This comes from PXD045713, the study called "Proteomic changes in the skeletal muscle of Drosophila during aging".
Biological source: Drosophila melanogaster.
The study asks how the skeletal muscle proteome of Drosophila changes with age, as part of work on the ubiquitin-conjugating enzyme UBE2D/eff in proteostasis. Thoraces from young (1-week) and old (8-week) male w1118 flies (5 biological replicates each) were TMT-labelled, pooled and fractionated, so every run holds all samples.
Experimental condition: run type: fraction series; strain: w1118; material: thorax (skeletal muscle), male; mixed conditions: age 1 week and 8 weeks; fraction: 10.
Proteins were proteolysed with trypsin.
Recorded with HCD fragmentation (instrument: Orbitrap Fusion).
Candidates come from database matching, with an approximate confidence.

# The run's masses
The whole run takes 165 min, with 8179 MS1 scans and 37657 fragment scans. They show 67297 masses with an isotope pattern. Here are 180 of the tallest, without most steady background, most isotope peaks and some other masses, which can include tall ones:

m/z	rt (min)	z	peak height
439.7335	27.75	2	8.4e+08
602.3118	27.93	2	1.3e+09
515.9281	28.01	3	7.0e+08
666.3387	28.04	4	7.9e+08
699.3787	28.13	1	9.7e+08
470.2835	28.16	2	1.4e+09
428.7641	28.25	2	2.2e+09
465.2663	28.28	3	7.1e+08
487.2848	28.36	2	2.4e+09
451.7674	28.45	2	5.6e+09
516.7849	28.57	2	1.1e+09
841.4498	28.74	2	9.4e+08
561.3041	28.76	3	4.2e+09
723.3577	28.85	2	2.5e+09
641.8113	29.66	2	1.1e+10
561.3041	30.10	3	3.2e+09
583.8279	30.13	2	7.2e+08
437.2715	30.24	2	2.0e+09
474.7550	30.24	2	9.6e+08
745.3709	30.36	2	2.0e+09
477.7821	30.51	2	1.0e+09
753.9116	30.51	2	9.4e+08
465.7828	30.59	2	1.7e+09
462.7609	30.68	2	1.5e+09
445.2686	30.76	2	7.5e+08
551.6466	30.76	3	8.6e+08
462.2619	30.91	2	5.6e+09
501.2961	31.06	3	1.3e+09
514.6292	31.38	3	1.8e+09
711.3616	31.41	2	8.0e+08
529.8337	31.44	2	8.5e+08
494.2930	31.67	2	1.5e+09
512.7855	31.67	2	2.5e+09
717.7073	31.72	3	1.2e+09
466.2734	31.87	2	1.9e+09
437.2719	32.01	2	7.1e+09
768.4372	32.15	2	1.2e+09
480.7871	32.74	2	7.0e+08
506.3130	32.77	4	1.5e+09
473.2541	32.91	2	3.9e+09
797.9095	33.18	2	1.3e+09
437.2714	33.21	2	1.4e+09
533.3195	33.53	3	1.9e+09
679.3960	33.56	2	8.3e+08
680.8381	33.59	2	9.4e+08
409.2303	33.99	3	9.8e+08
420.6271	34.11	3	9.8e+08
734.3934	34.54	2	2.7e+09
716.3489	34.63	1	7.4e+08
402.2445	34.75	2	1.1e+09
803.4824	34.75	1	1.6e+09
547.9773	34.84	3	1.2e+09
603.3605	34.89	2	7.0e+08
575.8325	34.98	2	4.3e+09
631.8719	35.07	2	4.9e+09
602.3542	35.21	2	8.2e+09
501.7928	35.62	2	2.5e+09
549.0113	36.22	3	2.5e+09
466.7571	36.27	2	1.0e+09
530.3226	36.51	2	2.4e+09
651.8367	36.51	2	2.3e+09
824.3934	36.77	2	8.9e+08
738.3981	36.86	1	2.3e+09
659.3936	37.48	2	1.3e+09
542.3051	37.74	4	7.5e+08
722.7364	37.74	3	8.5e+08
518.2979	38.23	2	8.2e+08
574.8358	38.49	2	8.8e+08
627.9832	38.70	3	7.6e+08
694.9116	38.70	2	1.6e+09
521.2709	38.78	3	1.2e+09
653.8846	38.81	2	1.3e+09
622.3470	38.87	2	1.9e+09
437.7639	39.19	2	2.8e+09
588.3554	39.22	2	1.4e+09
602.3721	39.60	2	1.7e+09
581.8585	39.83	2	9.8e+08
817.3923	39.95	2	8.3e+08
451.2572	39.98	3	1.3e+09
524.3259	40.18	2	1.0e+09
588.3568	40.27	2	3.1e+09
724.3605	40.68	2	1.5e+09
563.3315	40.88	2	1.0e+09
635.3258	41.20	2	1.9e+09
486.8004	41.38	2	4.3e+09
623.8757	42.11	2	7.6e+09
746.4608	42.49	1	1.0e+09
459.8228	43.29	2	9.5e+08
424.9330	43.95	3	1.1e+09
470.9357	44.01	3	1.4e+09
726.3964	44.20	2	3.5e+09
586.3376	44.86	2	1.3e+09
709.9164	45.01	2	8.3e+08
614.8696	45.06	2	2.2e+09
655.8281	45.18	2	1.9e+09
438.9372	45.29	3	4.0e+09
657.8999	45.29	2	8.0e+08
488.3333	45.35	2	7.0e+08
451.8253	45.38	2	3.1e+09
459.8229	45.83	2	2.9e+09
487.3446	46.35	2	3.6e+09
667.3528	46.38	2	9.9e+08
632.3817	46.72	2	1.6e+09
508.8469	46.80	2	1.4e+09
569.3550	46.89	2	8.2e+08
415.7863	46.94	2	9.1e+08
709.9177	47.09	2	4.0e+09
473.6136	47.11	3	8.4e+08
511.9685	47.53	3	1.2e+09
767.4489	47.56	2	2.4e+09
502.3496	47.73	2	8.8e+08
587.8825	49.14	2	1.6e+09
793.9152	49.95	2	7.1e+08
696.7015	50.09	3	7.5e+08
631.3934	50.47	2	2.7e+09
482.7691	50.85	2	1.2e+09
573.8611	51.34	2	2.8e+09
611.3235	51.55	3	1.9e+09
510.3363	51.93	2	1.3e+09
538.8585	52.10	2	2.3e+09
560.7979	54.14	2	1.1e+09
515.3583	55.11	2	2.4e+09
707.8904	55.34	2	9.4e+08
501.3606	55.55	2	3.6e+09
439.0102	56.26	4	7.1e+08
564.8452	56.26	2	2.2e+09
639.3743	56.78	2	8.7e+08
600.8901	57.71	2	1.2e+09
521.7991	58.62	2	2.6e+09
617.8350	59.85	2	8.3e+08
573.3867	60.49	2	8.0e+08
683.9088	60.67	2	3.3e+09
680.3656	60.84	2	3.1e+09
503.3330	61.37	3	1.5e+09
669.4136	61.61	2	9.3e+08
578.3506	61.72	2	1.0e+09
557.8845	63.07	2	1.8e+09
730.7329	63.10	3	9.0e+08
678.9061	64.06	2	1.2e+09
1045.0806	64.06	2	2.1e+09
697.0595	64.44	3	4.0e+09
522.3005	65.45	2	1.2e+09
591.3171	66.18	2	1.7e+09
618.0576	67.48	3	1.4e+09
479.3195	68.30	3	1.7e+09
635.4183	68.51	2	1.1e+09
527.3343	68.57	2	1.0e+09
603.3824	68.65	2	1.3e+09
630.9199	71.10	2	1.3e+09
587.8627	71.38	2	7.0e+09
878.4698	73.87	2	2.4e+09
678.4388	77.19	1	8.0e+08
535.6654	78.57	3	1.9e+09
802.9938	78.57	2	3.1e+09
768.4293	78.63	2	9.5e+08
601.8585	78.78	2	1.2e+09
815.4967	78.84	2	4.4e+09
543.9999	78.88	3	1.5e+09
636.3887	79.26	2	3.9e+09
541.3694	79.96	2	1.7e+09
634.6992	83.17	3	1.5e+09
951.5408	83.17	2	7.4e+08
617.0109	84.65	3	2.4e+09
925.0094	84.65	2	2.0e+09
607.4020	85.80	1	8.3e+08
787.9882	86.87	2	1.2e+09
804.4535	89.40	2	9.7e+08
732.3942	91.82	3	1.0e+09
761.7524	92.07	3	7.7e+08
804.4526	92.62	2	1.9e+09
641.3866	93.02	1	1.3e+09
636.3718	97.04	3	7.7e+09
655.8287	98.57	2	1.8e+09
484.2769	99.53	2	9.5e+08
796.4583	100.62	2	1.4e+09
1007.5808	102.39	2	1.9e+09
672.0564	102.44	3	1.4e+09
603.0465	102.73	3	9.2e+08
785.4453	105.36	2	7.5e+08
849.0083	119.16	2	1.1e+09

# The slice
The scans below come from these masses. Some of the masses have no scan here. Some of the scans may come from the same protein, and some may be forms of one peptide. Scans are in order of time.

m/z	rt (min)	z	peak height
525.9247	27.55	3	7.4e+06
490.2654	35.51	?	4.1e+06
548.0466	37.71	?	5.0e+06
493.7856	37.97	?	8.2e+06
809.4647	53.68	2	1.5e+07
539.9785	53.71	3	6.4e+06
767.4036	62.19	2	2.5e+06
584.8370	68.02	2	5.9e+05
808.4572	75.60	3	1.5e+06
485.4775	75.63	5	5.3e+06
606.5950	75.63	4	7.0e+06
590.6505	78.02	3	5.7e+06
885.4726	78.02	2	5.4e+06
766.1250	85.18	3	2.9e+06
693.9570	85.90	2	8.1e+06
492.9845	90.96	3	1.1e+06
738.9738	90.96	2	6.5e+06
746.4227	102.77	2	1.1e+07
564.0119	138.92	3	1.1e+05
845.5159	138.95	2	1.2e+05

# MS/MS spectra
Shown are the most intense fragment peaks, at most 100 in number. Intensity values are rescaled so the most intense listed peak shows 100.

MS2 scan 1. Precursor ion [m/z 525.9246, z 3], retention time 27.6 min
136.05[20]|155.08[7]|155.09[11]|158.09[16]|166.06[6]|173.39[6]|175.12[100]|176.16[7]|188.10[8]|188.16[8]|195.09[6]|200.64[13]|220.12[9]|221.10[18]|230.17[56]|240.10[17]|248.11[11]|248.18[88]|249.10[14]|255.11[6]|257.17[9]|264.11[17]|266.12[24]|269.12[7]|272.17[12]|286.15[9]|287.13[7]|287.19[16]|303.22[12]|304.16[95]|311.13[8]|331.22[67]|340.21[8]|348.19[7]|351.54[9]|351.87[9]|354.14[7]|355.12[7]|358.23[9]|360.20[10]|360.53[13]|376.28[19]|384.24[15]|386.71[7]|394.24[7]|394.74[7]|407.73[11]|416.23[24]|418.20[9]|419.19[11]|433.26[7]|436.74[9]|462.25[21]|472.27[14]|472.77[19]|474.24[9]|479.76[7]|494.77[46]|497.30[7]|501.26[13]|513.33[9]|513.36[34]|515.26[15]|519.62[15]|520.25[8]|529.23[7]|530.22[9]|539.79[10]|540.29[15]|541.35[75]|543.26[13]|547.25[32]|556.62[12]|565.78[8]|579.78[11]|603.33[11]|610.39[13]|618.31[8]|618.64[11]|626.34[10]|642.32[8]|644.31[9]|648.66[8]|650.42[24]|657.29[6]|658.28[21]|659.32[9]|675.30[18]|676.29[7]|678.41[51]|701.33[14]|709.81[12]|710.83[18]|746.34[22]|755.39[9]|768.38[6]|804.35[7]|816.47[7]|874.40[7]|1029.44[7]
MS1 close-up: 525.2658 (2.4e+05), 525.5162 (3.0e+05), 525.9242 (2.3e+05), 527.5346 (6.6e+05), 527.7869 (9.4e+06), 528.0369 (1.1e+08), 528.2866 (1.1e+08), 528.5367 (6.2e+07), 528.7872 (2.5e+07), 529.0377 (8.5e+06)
Best hit: [+229.1629]-QREEQEEQDR
Confidence in the match: probable, 85%
Next best: none found
Fragment matches: {"175.12": "y1", "230.17": "cleaved tag", "547.25": "y4", "658.28": "y5-H2O", "158.09": "y1-NH3", "515.26": "b6²⁺", "701.33": "b9²⁺", "579.78": "b7²⁺", "626.34": "b3-NH3", "530.22": "y4-NH3", "755.39": "b4-NH3", "358.23": "b1", "418.20": "y3", "520.25": "precursor-NH3³⁺", "497.30": "b2-NH3", "386.71": "b4²⁺", "676.29": "y5", "804.35": "y6", "529.23": "y4-H2O"}

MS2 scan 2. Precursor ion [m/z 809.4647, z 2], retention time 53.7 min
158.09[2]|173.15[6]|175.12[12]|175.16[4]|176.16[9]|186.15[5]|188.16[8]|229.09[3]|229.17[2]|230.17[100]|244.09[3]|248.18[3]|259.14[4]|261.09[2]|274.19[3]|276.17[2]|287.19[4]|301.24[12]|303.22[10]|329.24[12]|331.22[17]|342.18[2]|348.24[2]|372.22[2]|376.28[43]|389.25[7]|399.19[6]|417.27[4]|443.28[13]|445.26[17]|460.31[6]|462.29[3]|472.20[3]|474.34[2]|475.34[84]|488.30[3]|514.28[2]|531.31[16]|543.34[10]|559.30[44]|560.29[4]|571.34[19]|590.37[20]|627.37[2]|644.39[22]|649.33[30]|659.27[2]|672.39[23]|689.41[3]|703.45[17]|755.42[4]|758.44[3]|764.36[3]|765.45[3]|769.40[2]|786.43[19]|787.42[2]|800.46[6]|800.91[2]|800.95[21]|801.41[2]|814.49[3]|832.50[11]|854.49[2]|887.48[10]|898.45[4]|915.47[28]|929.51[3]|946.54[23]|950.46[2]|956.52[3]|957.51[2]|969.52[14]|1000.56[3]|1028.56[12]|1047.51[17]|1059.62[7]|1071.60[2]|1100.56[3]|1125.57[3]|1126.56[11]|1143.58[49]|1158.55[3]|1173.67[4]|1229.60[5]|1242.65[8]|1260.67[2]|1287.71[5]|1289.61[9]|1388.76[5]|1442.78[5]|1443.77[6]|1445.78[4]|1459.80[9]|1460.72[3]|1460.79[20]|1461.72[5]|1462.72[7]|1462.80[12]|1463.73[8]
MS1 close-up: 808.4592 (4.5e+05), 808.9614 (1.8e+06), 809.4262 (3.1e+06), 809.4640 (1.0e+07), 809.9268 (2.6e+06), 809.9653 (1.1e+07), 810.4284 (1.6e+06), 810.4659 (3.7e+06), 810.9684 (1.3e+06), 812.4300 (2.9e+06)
Best hit: [+229.1629]-TNNINELDVK[+229.1629]
Confidence in the match: confident, 99%
Next best: none found
Fragment matches: {"230.17": "cleaved tag", "475.34": "y2", "1143.58": "b8", "559.30": "b3", "376.28": "y1", "915.47": "b6", "672.39": "b4", "946.54": "y6", "644.39": "a4", "800.95": "precursor-NH3²⁺", "590.37": "y3", "786.43": "b5", "445.26": "b2", "331.22": "b1", "703.45": "y4", "531.31": "a3", "1028.56": "b7", "1126.56": "b8-NH3", "832.50": "y5", "887.48": "a6", "303.22": "a1", "1242.65": "b9", "1059.62": "y7", "800.46": "precursor-H2O²⁺", "1287.71": "y9", "1173.67": "y8", "898.45": "b6-NH3", "417.27": "a2", "229.09": "int(NN)", "1125.57": "b8-H2O", "929.51": "y6-NH3", "814.49": "y5-H2O", "758.44": "a5", "1000.56": "a7", "472.20": "int(NELD)", "244.09": "int(NE)", "769.40": "b5-NH3", "342.18": "int(NNI)"}

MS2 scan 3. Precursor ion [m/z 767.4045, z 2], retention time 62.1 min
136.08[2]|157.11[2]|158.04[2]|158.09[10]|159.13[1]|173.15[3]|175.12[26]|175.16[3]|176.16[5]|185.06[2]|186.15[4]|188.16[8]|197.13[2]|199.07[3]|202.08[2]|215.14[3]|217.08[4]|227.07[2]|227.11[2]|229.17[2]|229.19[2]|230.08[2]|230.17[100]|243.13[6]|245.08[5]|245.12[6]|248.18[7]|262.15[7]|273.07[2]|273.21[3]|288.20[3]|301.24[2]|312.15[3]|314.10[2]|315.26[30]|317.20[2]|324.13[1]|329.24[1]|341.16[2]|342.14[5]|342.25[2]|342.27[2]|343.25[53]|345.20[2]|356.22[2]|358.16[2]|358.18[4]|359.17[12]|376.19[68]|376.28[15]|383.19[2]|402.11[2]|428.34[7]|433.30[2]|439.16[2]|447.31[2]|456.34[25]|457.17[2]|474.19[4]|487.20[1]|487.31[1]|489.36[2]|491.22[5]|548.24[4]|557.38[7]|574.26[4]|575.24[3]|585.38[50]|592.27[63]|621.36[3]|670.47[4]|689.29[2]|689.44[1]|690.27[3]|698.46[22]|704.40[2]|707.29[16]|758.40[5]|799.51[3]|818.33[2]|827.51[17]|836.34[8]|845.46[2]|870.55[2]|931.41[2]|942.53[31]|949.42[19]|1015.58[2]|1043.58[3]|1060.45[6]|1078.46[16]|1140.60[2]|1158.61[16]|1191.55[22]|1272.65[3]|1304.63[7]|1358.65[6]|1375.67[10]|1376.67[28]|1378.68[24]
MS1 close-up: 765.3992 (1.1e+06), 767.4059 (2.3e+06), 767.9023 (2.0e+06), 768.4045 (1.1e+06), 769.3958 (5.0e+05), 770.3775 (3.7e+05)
Best hit: [+229.1629]-LIELEDTDNSR
Confidence in the match: confident, 99%
Next best: none found
Fragment matches: {"230.17": "cleaved tag", "376.19": "y3", "592.27": "y5", "343.25": "b1", "585.38": "b3", "942.53": "b6", "315.26": "a1", "175.12": "y1", "456.34": "b2", "1191.55": "y10", "698.46": "b4", "949.42": "y8", "827.51": "b5", "707.29": "y6", "1078.46": "y9", "1158.61": "b8", "359.17": "y3-NH3", "158.09": "y1-NH3", "836.34": "y7", "262.15": "y2", "557.38": "a3", "428.34": "a2", "243.13": "int(IE)", "245.12": "y2-NH3", "1060.45": "y9-H2O", "245.08": "int(ED)", "491.22": "y4", "758.40": "precursor-H2O²⁺", "670.47": "a4", "474.19": "y4-NH3", "217.08": "int(DT)", "574.26": "y5-H2O", "358.18": "y3-H2O", "799.51": "a5", "575.24": "y5-NH3", "1043.58": "b7", "690.27": "y6-NH3", "215.14": "int(IE-CO)", "199.07": "int(DT-H2O)", "1272.65": "b9", "1140.60": "b8-H2O", "356.22": "int(IEL)", "202.08": "int(NS)", "689.29": "y6-H2O", "230.08": "int(DN)", "358.16": "int(LED)", "227.07": "int(ED-H2O)", "818.33": "y7-H2O", "1015.58": "a7", "931.41": "y8-H2O", "157.11": "y1-H2O", "487.20": "int(ELED)"}

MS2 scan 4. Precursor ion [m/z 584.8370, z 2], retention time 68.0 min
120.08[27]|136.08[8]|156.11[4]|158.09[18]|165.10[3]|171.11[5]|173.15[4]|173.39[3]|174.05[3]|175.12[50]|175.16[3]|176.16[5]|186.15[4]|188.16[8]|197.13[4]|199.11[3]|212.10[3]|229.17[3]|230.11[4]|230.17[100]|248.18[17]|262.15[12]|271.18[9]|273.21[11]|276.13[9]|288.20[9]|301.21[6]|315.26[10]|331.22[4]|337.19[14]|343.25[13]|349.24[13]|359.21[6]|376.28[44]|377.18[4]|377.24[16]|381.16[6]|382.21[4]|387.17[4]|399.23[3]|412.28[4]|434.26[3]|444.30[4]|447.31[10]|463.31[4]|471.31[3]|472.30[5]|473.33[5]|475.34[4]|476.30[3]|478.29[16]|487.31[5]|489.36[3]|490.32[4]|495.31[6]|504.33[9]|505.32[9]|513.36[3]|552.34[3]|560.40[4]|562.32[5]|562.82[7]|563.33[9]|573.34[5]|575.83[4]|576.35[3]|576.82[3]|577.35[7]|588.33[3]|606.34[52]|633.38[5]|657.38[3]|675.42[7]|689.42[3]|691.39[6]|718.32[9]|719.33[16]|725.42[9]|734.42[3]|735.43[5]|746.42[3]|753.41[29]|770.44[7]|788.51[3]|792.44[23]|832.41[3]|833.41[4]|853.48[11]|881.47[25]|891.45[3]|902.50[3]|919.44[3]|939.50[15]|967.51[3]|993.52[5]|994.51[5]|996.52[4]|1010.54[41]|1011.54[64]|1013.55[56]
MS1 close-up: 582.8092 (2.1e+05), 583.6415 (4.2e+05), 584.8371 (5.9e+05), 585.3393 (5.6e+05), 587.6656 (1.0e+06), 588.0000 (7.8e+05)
Best hit: [+229.1629]-FTQFQLR
Confidence in the match: confident, 99%
Next best: none found
Fragment matches: {"230.17": "cleaved tag", "606.34": "b3", "175.12": "y1", "753.41": "b4", "120.08": "imm(F)", "881.47": "b5", "792.44": "y6", "158.09": "y1-NH3", "377.24": "b1", "478.29": "b2", "349.24": "a1", "853.48": "a5", "725.42": "a4", "288.20": "y2", "271.18": "y2-NH3", "563.33": "y4", "691.39": "y5", "575.83": "precursor-H2O²⁺", "377.18": "int(TQF)", "588.33": "b3-H2O", "399.23": "y3-NH3"}

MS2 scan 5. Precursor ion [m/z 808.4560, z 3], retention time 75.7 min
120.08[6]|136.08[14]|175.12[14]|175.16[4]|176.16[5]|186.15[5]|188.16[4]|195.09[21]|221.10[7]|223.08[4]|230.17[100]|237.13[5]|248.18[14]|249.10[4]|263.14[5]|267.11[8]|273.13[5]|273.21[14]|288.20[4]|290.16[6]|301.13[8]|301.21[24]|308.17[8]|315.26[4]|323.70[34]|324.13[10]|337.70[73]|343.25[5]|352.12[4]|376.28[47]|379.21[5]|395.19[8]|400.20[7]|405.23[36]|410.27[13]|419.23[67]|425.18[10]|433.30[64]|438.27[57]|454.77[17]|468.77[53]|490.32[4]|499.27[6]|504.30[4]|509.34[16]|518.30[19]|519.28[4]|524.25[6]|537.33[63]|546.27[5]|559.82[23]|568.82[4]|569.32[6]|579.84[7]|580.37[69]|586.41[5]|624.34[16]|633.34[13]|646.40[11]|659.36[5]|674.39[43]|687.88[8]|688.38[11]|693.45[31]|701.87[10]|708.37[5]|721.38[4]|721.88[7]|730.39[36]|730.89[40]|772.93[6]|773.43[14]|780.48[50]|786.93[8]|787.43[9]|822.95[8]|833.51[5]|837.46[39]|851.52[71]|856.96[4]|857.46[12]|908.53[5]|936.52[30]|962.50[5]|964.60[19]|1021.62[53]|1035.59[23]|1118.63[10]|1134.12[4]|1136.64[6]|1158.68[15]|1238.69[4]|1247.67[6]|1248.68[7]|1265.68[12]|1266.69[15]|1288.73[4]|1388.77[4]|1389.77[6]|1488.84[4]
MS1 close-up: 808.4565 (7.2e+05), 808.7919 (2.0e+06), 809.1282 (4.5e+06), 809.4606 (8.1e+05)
Best hit: [+229.1629]-AHVHYVVTEHGIASLFGK[+229.1629]
Confidence in the match: confident, 99%
Next best: none found
Fragment matches: {"230.17": "cleaved tag", "337.70": "b4²⁺", "851.52": "y6", "580.37": "y3", "419.23": "b5²⁺", "433.30": "y2", "537.33": "b3", "438.27": "b2", "468.77": "b6²⁺", "1021.62": "y8", "780.48": "y5", "376.28": "y1", "674.39": "b4", "730.89": "b11²⁺+i", "837.46": "b5", "730.39": "b11²⁺", "693.45": "y4", "936.52": "b6", "301.21": "b1", "559.82": "b8-H2O²⁺", "1035.59": "b7", "195.09": "int(HG)", "964.60": "y7", "518.30": "b7²⁺", "509.34": "a3", "624.34": "b9-H2O²⁺", "1266.69": "b9+i", "1158.68": "y9", "273.21": "a1", "136.08": "imm(Y)", "410.27": "a2", "633.34": "b9²⁺", "1265.68": "b9", "646.40": "a4", "1118.63": "b8-H2O", "701.87": "b10²⁺", "324.13": "int(EHG)", "425.18": "int(TEHG)", "787.43": "b12²⁺+i", "267.11": "int(EH)", "786.93": "b12²⁺", "301.13": "int(HY)", "308.17": "int(HGI)", "1248.68": "b9-H2O+i", "400.20": "int(VHY)", "721.88": "b11-H2O²⁺+i", "579.84": "y9²⁺", "499.27": "int(VHYV)", "120.08": "imm(F)", "1136.64": "b8", "1247.67": "b9-H2O", "1389.77": "y11+i", "569.32": "b8²⁺+i", "908.53": "a6", "833.51": "y6-H2O", "263.14": "int(YV)", "273.13": "int(HY-CO)", "379.21": "int(HGIA)", "237.13": "int(HV)", "721.38": "b11-H2O²⁺", "1388.77": "y11", "249.10": "int(EH-H2O)", "568.82": "b8²⁺", "856.96": "b14-H2O²⁺"}

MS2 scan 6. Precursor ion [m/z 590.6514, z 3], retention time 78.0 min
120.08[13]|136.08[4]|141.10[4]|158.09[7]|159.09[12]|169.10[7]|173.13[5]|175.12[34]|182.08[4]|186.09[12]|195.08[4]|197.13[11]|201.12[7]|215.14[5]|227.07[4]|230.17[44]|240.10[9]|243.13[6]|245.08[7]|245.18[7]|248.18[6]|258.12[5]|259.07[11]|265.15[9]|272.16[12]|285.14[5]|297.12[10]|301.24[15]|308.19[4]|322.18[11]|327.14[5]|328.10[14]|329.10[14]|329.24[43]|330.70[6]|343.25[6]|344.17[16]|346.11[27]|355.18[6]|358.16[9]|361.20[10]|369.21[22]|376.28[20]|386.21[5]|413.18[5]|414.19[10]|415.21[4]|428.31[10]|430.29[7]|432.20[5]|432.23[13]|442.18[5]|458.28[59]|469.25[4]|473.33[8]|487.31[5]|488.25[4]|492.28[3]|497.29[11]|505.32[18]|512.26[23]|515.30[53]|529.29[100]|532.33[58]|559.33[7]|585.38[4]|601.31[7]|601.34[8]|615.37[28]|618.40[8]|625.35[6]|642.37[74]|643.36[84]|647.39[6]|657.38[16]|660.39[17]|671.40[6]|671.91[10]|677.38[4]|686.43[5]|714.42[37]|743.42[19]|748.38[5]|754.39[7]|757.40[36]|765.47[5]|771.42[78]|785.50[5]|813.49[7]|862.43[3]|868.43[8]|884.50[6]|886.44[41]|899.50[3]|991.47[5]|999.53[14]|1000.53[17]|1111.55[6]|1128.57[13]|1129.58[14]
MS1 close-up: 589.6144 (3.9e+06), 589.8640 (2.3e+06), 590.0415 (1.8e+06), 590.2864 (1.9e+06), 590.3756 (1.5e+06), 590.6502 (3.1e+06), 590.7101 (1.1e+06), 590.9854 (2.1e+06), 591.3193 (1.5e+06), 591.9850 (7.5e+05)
Best hit: [+229.1629]-VEGQQLEDLPAWR
Confidence in the match: confident, 99%
Next best: none found
Fragment matches: {"529.29": "y4", "643.36": "b4", "771.42": "b5", "642.37": "y5", "458.28": "b2", "515.30": "b3", "230.17": "cleaved tag", "329.24": "b1", "886.44": "y7", "757.40": "y6", "175.12": "y1", "615.37": "a4", "512.26": "y4-NH3", "743.42": "a5", "1000.53": "y8+i", "344.17": "y2-NH3", "301.24": "a1", "999.53": "y8", "1129.58": "b8+i", "432.23": "y3", "1128.57": "b8", "159.09": "imm(W)", "186.09": "int(GQ)", "497.29": "b3-H2O", "361.20": "y2", "265.15": "y4²⁺", "358.16": "int(LED)", "868.43": "y7-H2O", "169.10": "int(PA)", "245.08": "int(ED)", "430.29": "a2", "754.39": "b5-NH3", "158.09": "y1-NH3", "884.50": "b6", "243.13": "int(LE)", "1111.55": "b8-NH3", "355.18": "int(PAW)", "625.35": "b4-H2O", "487.31": "a3", "258.12": "int(AW)", "215.14": "int(LE-CO)", "227.07": "int(ED-H2O)", "415.21": "y3-NH3", "141.10": "int(PA-CO)"}

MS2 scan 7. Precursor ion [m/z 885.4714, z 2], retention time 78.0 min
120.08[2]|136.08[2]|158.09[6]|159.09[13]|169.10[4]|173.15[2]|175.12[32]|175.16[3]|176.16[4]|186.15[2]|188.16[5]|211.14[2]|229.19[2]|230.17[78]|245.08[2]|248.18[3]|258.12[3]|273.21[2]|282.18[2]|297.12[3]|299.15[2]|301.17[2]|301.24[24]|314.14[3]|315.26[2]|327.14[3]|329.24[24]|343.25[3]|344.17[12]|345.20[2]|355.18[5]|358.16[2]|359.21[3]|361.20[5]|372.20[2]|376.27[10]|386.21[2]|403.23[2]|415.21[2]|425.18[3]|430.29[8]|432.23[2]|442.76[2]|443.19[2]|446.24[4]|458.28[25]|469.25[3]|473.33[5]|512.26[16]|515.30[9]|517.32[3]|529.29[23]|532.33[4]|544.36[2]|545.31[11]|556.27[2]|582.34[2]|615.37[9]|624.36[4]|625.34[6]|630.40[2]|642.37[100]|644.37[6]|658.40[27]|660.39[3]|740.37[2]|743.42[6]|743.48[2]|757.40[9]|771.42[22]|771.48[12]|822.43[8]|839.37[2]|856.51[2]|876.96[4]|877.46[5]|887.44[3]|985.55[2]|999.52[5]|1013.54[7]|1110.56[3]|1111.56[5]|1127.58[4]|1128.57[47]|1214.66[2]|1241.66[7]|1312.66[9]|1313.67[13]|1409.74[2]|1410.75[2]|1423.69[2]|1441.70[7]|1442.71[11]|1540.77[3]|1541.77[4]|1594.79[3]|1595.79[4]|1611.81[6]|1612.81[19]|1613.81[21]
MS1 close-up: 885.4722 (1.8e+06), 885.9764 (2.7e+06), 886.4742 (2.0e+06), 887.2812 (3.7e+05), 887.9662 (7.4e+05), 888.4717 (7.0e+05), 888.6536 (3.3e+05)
The same neutral mass as scan 6, at another charge and at about the same time. Recurring here: scan 6's b8, y1, y2, y3, y4, y5, y6 and y8.
Best hit: [+229.1629]-VEGQQLEDLPAWR
Confidence in the match: confident, 99%
Next best: none found
Fragment matches: {"642.37": "y5", "230.17": "cleaved tag", "1128.57": "b8", "175.12": "y1", "458.28": "b2", "301.24": "a1", "329.24": "b1", "529.29": "y4", "771.42": "b5", "512.26": "y4-NH3", "1313.67": "y11+i", "159.09": "imm(W)", "344.17": "y2-NH3", "1442.71": "y12+i", "515.30": "b3", "1312.66": "y11", "757.40": "y6", "430.29": "a2", "1241.66": "b9", "1441.70": "y12", "1013.54": "b7", "743.42": "a5", "158.09": "y1-NH3", "877.46": "precursor-NH3²⁺+i", "355.18": "int(PAW)", "999.52": "y8", "1111.56": "b8-NH3", "361.20": "y2", "1127.58": "y9", "876.96": "precursor-NH3²⁺", "169.10": "int(PA)", "1110.56": "b8-H2O", "258.12": "int(AW)", "314.14": "int(GQQ)", "358.16": "int(LED)", "415.21": "y3-NH3", "1410.75": "b11+i", "245.08": "int(ED)", "282.18": "int(LPA)", "211.14": "int(LP)", "1409.74": "b11", "1423.69": "y12-H2O", "443.19": "int(EGQQ)", "985.55": "a7", "740.37": "y6-NH3", "432.23": "y3"}

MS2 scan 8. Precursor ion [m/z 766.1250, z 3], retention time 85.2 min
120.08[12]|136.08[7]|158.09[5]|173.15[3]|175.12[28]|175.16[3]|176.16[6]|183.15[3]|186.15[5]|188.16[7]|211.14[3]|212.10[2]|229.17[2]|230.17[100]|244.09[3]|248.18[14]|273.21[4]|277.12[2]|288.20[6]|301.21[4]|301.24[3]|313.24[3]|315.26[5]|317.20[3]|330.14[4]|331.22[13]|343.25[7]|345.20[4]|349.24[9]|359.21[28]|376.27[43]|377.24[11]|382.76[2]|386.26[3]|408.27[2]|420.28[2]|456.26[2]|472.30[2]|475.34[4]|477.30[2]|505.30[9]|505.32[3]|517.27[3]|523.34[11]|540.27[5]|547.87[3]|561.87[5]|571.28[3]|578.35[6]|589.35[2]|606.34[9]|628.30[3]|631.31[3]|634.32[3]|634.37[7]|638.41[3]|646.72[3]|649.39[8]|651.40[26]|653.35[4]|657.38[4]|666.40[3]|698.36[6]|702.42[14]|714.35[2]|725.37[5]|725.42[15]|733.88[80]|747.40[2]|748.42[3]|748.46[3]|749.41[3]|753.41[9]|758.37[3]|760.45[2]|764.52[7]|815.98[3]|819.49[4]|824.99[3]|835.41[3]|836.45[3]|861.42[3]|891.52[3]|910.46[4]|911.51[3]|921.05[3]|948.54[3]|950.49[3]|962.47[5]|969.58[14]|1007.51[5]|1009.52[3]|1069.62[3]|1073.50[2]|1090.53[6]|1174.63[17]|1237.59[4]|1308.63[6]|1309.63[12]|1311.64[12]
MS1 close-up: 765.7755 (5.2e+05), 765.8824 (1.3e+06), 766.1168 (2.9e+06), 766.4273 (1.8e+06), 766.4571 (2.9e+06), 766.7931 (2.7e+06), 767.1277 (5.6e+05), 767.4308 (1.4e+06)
Best hit: [+229.1629]-EPPIVK[+229.1629]PEEAVACVK[+229.1629]
Confidence in the match: probable, 90%
Next best: none found
Fragment matches: {"230.17": "cleaved tag", "376.27": "y1", "359.21": "b1", "1174.63": "y9", "969.58": "y14²⁺", "331.22": "a1", "649.39": "y4", "764.52": "int(PPIVK[+229.1629])", "578.35": "y3", "561.87": "b6²⁺", "819.49": "y6", "475.34": "y2", "748.46": "y5", "815.98": "y11²⁺", "921.05": "y13²⁺", "666.40": "b4", "948.54": "y7", "646.72": "y14³⁺", "638.41": "a4", "911.51": "b13²⁺", "456.26": "b2", "760.45": "precursor-NH3³⁺"}

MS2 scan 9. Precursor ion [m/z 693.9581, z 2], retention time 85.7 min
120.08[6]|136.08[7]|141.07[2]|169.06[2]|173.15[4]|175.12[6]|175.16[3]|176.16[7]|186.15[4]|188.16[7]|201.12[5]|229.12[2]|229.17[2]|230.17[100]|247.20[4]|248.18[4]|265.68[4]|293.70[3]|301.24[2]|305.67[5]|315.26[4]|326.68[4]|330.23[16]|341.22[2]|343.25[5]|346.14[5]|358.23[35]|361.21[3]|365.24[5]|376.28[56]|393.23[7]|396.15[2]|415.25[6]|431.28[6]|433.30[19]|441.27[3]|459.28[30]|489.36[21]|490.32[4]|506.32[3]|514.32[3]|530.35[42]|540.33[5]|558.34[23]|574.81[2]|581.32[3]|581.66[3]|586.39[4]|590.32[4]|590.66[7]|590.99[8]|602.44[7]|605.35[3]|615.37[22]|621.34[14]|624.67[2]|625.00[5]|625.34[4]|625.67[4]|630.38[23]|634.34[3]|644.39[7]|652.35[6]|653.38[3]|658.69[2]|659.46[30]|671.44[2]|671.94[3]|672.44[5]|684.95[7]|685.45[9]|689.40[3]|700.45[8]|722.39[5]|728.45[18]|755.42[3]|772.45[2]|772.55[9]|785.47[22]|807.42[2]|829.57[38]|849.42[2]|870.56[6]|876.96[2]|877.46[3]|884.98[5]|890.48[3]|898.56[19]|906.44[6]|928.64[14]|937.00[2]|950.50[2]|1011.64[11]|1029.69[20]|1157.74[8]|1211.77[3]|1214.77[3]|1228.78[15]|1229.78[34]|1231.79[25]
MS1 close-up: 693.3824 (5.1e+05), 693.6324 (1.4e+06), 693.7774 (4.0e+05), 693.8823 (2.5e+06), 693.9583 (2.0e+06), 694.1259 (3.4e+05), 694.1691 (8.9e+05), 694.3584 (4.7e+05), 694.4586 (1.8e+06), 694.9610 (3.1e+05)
Best hit: [+229.1629]-QTVGLGLLK[+229.1629]
Confidence in the match: confident, 99%
Next best: none found
Fragment matches: {"230.17": "cleaved tag", "376.28": "y1", "530.35": "a3", "829.57": "y6", "358.23": "b1", "659.46": "y4", "459.28": "b2", "558.34": "b3", "615.37": "b4", "785.47": "b6", "489.36": "y2", "1029.69": "y8", "898.56": "b7", "728.45": "b5", "330.23": "y4²⁺", "928.64": "y7", "1011.64": "b8", "685.45": "precursor-NH3²⁺", "772.55": "y5", "700.45": "a5", "684.95": "precursor-H2O²⁺", "602.44": "y3", "870.56": "a7", "431.28": "a2", "201.12": "int(TV)", "540.33": "b3-H2O", "441.27": "b2-H2O", "341.22": "int(GLGL)"}

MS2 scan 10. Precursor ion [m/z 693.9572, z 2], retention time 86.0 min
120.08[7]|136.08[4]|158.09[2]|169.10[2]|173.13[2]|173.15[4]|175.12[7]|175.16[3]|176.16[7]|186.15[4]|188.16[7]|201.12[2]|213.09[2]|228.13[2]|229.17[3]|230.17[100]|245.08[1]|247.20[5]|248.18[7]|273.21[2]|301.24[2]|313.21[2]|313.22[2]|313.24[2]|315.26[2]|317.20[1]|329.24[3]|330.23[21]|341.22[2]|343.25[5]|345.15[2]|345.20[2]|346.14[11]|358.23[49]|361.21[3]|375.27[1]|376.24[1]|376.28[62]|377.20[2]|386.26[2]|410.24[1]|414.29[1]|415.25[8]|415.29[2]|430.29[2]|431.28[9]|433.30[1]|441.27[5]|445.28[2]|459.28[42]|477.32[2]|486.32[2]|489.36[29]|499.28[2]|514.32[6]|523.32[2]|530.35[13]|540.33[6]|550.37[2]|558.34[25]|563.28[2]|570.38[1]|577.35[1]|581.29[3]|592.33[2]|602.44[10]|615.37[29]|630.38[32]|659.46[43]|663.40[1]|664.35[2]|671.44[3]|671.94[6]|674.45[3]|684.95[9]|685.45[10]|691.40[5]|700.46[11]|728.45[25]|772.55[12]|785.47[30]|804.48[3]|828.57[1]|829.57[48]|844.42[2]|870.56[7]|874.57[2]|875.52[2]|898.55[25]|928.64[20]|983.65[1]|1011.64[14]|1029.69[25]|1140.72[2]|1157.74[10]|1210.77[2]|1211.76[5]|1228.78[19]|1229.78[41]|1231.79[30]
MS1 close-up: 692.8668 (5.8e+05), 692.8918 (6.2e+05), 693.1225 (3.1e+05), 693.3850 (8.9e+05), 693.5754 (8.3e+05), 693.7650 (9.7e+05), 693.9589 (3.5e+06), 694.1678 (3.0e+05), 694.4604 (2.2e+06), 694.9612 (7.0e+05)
The same precursor as scan 9 and at about the same time. Recurring here: that scan's y2, y3, y4, y4²⁺, y5, y6, y7 and y8.
Best hit: [+229.1629]-QTVGLGLLK[+229.1629]
Confidence in the match: confident, 99%
Next best: none found
Fragment matches: {"230.17": "cleaved tag", "376.28": "y1", "358.23": "b1", "829.57": "y6", "659.46": "y4", "459.28": "b2", "785.47": "b6", "489.36": "y2", "615.37": "b4", "1029.69": "y8", "558.34": "b3", "898.55": "b7", "728.45": "b5", "330.23": "y4²⁺", "928.64": "y7", "1011.64": "b8", "530.35": "a3", "772.55": "y5", "700.46": "a5", "602.44": "y3", "685.45": "precursor-NH3²⁺", "684.95": "precursor-H2O²⁺", "431.28": "a2", "870.56": "a7", "540.33": "b3-H2O", "441.27": "b2-H2O", "341.22": "int(GLGL)", "415.29": "y6²⁺", "228.13": "int(GLG)", "201.12": "int(TV)", "173.13": "int(TV-CO)", "983.65": "a8"}

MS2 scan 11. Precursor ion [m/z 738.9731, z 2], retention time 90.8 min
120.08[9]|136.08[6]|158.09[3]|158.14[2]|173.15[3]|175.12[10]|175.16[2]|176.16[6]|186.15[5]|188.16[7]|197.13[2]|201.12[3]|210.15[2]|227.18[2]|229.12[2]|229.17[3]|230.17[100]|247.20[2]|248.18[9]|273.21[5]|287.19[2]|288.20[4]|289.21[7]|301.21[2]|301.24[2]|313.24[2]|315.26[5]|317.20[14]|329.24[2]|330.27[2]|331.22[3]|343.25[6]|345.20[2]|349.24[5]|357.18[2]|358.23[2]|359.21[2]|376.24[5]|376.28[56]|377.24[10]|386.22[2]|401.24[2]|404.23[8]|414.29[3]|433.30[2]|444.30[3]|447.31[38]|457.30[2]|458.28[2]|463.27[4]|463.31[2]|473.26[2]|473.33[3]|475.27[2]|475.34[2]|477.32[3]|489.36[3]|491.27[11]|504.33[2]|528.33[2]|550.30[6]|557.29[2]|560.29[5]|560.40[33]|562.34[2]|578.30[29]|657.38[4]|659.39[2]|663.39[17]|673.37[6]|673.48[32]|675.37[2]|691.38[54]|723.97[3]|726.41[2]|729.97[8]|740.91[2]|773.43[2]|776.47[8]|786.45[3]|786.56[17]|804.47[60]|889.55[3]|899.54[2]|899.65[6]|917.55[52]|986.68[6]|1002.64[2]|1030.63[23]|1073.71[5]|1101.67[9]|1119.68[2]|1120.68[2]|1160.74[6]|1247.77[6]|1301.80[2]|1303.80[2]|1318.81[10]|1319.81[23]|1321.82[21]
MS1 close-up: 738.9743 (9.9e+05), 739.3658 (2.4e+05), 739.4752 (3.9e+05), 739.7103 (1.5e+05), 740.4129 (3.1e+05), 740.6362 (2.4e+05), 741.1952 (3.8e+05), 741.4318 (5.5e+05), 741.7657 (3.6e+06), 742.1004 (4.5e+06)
Best hit: [+229.1629]-SSSSLILLAK[+229.1629]
Confidence in the match: confident, 99%
Next best: none found
Fragment matches: {"230.17": "cleaved tag", "804.47": "b6", "376.28": "y1", "691.38": "b5", "917.55": "b7", "447.31": "y2", "560.40": "y3", "673.48": "y4", "578.30": "b4", "1030.63": "b8", "786.56": "y5", "663.39": "a5", "317.20": "b1", "491.27": "b3", "1101.67": "b9", "729.97": "precursor-H2O²⁺", "404.23": "b2", "776.47": "a6", "289.21": "a1", "550.30": "a4", "899.65": "y6", "1160.74": "y9", "986.68": "y7", "673.37": "b5-H2O", "1073.71": "y8", "376.24": "a2", "560.29": "b4-H2O", "463.27": "a3", "786.45": "b6-H2O", "889.55": "a7", "201.12": "int(SL)", "227.18": "int(LI)", "899.54": "b7-H2O", "473.26": "b3-H2O", "386.22": "b2-H2O", "1002.64": "a8", "401.24": "int(SSLI)"}

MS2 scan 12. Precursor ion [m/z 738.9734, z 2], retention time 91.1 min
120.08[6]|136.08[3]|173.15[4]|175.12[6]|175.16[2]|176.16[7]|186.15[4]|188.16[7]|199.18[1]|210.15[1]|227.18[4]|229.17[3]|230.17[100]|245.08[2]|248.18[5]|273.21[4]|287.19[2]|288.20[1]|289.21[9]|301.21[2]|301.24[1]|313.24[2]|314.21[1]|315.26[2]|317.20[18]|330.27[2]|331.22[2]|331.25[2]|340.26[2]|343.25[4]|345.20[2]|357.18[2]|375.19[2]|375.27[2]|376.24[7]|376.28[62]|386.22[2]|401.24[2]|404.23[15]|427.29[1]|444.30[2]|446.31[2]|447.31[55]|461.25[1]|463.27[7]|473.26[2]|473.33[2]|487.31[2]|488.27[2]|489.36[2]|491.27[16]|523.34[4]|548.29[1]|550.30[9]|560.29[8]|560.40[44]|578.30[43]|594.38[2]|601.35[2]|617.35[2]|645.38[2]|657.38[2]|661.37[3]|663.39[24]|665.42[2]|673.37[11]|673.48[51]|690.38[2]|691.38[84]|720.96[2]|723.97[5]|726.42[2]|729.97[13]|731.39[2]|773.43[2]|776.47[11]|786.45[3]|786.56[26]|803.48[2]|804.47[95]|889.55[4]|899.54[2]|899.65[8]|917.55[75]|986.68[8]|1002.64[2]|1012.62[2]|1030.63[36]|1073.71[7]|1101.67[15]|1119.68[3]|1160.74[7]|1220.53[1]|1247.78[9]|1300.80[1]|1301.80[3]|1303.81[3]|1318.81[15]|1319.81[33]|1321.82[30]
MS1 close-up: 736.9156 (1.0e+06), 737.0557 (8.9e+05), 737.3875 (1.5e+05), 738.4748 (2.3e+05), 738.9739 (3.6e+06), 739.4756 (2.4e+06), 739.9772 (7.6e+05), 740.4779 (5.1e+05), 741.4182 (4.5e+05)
The same precursor as scan 11 and at about the same time. Shared peaks include scan 11's y2, y3, y4, y5, y6, y7, y8 and y9.
Best hit: [+229.1629]-SSSSLILLAK[+229.1629]
Confidence in the match: confident, 99%
Next best: none found
Fragment matches: {"230.17": "cleaved tag", "804.47": "b6", "691.38": "b5", "917.55": "b7", "376.28": "y1", "447.31": "y2", "673.48": "y4", "560.40": "y3", "578.30": "b4", "1030.63": "b8", "786.56": "y5", "663.39": "a5", "317.20": "b1", "491.27": "b3", "1101.67": "b9", "404.23": "b2", "729.97": "precursor-H2O²⁺", "776.47": "a6", "673.37": "b5-H2O", "550.30": "a4", "289.21": "a1", "899.65": "y6", "986.68": "y7", "560.29": "b4-H2O", "1160.74": "y9", "1073.71": "y8", "376.24": "a2", "463.27": "a3", "889.55": "a7", "227.18": "int(LI)", "786.45": "b6-H2O", "375.19": "int(SSSL)", "899.54": "b7-H2O", "473.26": "b3-H2O", "1002.64": "a8", "386.22": "b2-H2O", "340.26": "int(LIL)", "1012.62": "b8-H2O", "401.24": "int(SSLI)", "314.21": "int(SLI)", "199.18": "int(LI-CO)", "427.29": "int(SLIL)"}

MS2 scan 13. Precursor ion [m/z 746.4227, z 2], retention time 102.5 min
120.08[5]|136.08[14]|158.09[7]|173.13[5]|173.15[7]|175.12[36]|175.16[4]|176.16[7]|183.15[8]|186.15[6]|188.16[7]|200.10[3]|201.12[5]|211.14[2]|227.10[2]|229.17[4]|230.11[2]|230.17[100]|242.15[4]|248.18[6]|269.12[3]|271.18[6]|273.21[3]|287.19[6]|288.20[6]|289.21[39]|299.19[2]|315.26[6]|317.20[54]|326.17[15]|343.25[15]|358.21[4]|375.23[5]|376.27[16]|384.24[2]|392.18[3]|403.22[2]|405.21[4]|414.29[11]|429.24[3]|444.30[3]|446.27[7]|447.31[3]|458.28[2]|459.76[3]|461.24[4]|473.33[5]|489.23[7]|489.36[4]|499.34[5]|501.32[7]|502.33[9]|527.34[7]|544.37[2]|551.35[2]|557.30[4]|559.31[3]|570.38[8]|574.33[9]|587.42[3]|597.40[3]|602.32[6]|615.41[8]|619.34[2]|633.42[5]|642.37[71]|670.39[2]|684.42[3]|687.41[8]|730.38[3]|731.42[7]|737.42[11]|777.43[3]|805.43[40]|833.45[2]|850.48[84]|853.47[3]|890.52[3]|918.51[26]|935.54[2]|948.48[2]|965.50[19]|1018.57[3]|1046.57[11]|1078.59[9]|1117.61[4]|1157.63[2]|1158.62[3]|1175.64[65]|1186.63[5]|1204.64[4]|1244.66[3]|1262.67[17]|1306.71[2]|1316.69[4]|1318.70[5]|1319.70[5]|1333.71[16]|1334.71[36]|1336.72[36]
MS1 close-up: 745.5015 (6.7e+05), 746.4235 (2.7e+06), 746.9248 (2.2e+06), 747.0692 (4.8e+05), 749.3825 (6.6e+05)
Best hit: [+229.1629]-SPLDYLQASLR
Confidence in the match: confident, 99%
Next best: none found
Fragment matches: {"230.17": "cleaved tag", "850.48": "y7", "642.37": "b4", "1175.64": "y10", "317.20": "b1", "805.43": "b5", "289.21": "a1", "175.12": "y1", "918.51": "b6", "965.50": "y8", "326.17": "int(PLD)", "136.08": "imm(Y)", "1046.57": "b7", "737.42": "precursor-H2O²⁺", "1078.59": "y9", "574.33": "y5", "687.41": "y6", "183.15": "int(PL-CO)", "527.34": "b3", "446.27": "y4", "158.09": "y1-NH3", "489.23": "int(PLDY)", "271.18": "y2-NH3", "602.32": "int(PLDYL)", "288.20": "y2", "499.34": "a3", "173.13": "int(SL-CO)", "1186.63": "b9-H2O", "375.23": "y3", "201.12": "int(SL)", "1117.61": "b8", "358.21": "y3-NH3", "405.21": "int(YLQ)", "242.15": "int(LQ)", "557.30": "y5-NH3", "1204.64": "b9", "1018.57": "a7", "200.10": "int(QA)", "890.52": "a6", "392.18": "int(LDY)", "777.43": "a5", "429.24": "y4-NH3", "1158.62": "y10-NH3", "730.38": "int(PLDYLQ)", "833.45": "y7-NH3", "211.14": "int(PL)", "670.39": "y6-NH3", "948.48": "y8-NH3", "1157.63": "y10-H2O"}

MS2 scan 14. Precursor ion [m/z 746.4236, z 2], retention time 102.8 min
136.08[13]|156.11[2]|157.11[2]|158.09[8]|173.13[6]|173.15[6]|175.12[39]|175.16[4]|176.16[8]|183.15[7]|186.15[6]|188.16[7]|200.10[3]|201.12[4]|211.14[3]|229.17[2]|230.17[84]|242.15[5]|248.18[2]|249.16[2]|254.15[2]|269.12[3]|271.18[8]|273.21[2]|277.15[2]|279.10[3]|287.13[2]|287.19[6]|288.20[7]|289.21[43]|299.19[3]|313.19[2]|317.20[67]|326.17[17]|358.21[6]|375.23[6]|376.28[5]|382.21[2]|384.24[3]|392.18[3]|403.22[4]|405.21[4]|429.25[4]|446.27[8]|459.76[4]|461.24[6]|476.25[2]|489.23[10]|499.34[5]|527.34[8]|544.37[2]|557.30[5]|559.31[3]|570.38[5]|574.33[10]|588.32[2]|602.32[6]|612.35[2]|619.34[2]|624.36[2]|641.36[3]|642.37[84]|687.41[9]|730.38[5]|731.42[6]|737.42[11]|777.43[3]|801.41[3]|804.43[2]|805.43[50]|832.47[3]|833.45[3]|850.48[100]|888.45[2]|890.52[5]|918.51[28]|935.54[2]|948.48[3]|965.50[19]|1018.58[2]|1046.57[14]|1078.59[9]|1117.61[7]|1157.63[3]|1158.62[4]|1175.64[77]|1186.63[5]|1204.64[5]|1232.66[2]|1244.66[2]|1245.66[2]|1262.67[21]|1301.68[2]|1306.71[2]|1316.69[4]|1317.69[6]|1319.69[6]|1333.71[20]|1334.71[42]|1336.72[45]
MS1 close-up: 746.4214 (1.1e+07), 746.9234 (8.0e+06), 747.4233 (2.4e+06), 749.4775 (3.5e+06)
Same precursor as scan 13 and at about the same time. Shared peaks include scan 13's y3, y4, y5, y6, y7, y8, y9 and y10.
Best hit: [+229.1629]-SPLDYLQASLR
Confidence in the match: confident, 99%
Next best: none found
Fragment matches: {"850.48": "y7", "642.37": "b4", "230.17": "cleaved tag", "1175.64": "y10", "317.20": "b1", "805.43": "b5", "289.21": "a1", "175.12": "y1", "918.51": "b6", "965.50": "y8", "326.17": "int(PLD)", "1046.57": "b7", "136.08": "imm(Y)", "737.42": "precursor-H2O²⁺", "489.23": "int(PLDY)", "574.33": "y5", "687.41": "y6", "1078.59": "y9", "446.27": "y4", "158.09": "y1-NH3", "527.34": "b3", "271.18": "y2-NH3", "288.20": "y2", "1117.61": "b8", "183.15": "int(PL-CO)", "173.13": "int(SL-CO)", "358.21": "y3-NH3", "375.23": "y3", "602.32": "int(PLDYL)", "499.34": "a3", "730.38": "int(PLDYLQ)", "1186.63": "b9-H2O", "557.30": "y5-NH3", "890.52": "a6", "242.15": "int(LQ)", "1204.64": "b9", "201.12": "int(SL)", "405.21": "int(YLQ)", "429.25": "y4-NH3", "1158.62": "y10-NH3", "1157.63": "y10-H2O", "948.48": "y8-NH3", "392.18": "int(LDY)", "832.47": "y7-H2O", "269.12": "int(QAS-H2O)", "211.14": "int(PL)", "777.43": "a5", "279.10": "int(DY)", "200.10": "int(QA)", "833.45": "y7-NH3", "1018.58": "a7", "287.13": "int(QAS)", "277.15": "int(YL)", "624.36": "b4-H2O", "313.19": "int(LQA)", "476.25": "int(YLQA)", "157.11": "y1-H2O", "249.16": "int(YL-CO)", "588.32": "y10²⁺"}

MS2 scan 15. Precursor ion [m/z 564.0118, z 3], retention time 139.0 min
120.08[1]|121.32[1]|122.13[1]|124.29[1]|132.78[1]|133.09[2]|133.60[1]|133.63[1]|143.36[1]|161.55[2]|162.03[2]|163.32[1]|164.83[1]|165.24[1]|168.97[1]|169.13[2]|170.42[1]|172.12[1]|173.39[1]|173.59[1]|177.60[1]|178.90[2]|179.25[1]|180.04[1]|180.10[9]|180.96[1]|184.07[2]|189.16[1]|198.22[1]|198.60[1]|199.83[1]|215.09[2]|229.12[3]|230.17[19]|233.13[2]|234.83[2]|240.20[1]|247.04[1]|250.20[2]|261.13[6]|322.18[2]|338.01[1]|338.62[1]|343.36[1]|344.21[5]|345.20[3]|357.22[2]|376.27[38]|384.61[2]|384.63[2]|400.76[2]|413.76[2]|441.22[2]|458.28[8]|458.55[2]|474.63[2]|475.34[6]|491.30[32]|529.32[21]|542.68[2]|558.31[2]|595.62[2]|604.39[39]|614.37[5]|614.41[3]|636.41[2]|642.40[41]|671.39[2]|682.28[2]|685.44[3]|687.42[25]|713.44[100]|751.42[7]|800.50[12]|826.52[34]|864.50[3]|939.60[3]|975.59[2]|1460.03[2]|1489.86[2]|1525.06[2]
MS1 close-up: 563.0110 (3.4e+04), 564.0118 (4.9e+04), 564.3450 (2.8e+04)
Best hit: [+229.1629]-DLALAILM[+15.9949]LDK[+229.1629]
Confidence in the match: confident, 99%
Next best: none found
Fragment matches: {"713.44": "b5", "642.40": "b4", "604.39": "y3", "376.27": "y1", "826.52": "b6", "491.30": "y2", "687.42": "y4-CH4SO", "529.32": "b3", "230.17": "cleaved tag", "800.50": "y5-CH4SO", "458.28": "b2", "751.42": "y4", "261.13": "int(LM[+15.9949])", "685.44": "a5", "864.50": "y5", "939.60": "b7", "229.12": "int(LD)", "614.41": "a4", "345.20": "b1", "233.13": "int(LM[+15.9949]-CO)", "542.68": "precursor-CH4SO³⁺"}

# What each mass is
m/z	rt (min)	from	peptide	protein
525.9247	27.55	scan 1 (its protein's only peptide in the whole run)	[+229.1629]-QREEQEEQDR	rgn (rests on one peptide)
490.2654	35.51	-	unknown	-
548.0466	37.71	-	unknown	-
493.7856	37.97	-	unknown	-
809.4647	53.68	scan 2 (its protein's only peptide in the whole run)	[+229.1629]-TNNINELDVK[+229.1629]	Pex11c (rests on one peptide)
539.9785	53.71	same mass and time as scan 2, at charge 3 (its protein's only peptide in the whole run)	[+229.1629]-TNNINELDVK[+229.1629]	Pex11c (rests on one peptide)
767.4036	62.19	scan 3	[+229.1629]-LIELEDTDNSR	Nipped-B
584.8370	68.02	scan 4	[+229.1629]-FTQFQLR	Nipped-B
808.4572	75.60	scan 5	[+229.1629]-AHVHYVVTEHGIASLFGK[+229.1629]	GM14349p (Q9VAC1)
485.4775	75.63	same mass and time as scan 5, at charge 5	[+229.1629]-AHVHYVVTEHGIASLFGK[+229.1629]	GM14349p (Q9VAC1)
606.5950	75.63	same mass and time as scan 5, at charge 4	[+229.1629]-AHVHYVVTEHGIASLFGK[+229.1629]	GM14349p (Q9VAC1)
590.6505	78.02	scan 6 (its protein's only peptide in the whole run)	[+229.1629]-VEGQQLEDLPAWR	ecd (rests on one peptide)
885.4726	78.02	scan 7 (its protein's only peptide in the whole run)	[+229.1629]-VEGQQLEDLPAWR	ecd (rests on one peptide)
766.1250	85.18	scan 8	[+229.1629]-EPPIVK[+229.1629]PEEAVACVK[+229.1629]	GM14349p (Q9VAC1)
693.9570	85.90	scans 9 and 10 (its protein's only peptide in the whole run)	[+229.1629]-QTVGLGLLK[+229.1629]	Lamtor2 (rests on one peptide)
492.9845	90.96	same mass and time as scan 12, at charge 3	[+229.1629]-SSSSLILLAK[+229.1629]	GH04973p (Q9VIV6)
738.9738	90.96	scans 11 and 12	[+229.1629]-SSSSLILLAK[+229.1629]	GH04973p (Q9VIV6)
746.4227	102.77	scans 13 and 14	[+229.1629]-SPLDYLQASLR	GH04973p (Q9VIV6)
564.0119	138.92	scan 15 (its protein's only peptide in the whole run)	[+229.1629]-DLALAILM[+15.9949]LDK[+229.1629]	FI02079p (D3DMH6) (rests on one peptide)
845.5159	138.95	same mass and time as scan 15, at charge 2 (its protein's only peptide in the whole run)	[+229.1629]-DLALAILM[+15.9949]LDK[+229.1629]	FI02079p (D3DMH6) (rests on one peptide)

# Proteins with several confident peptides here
- Scans 3 and 4: 2 peptides of Nipped-B protein (Nipped-B, Q7PLI2). These scans cover residues 631-637 and 1355-1365 of its 2077 residues.
- Scans 5 and 8: 2 peptides of GM14349p (anon-WO0153538.36, Q9VAC1). These scans cover residues 45-59 and 424-441 of its 477 residues.
- Scans 11, 12, 13 and 14: 2 peptides of GH04973p (Dmel\CG10194, Q9VIV6). These scans cover residues 10-19 and 220-230 of its 351 residues.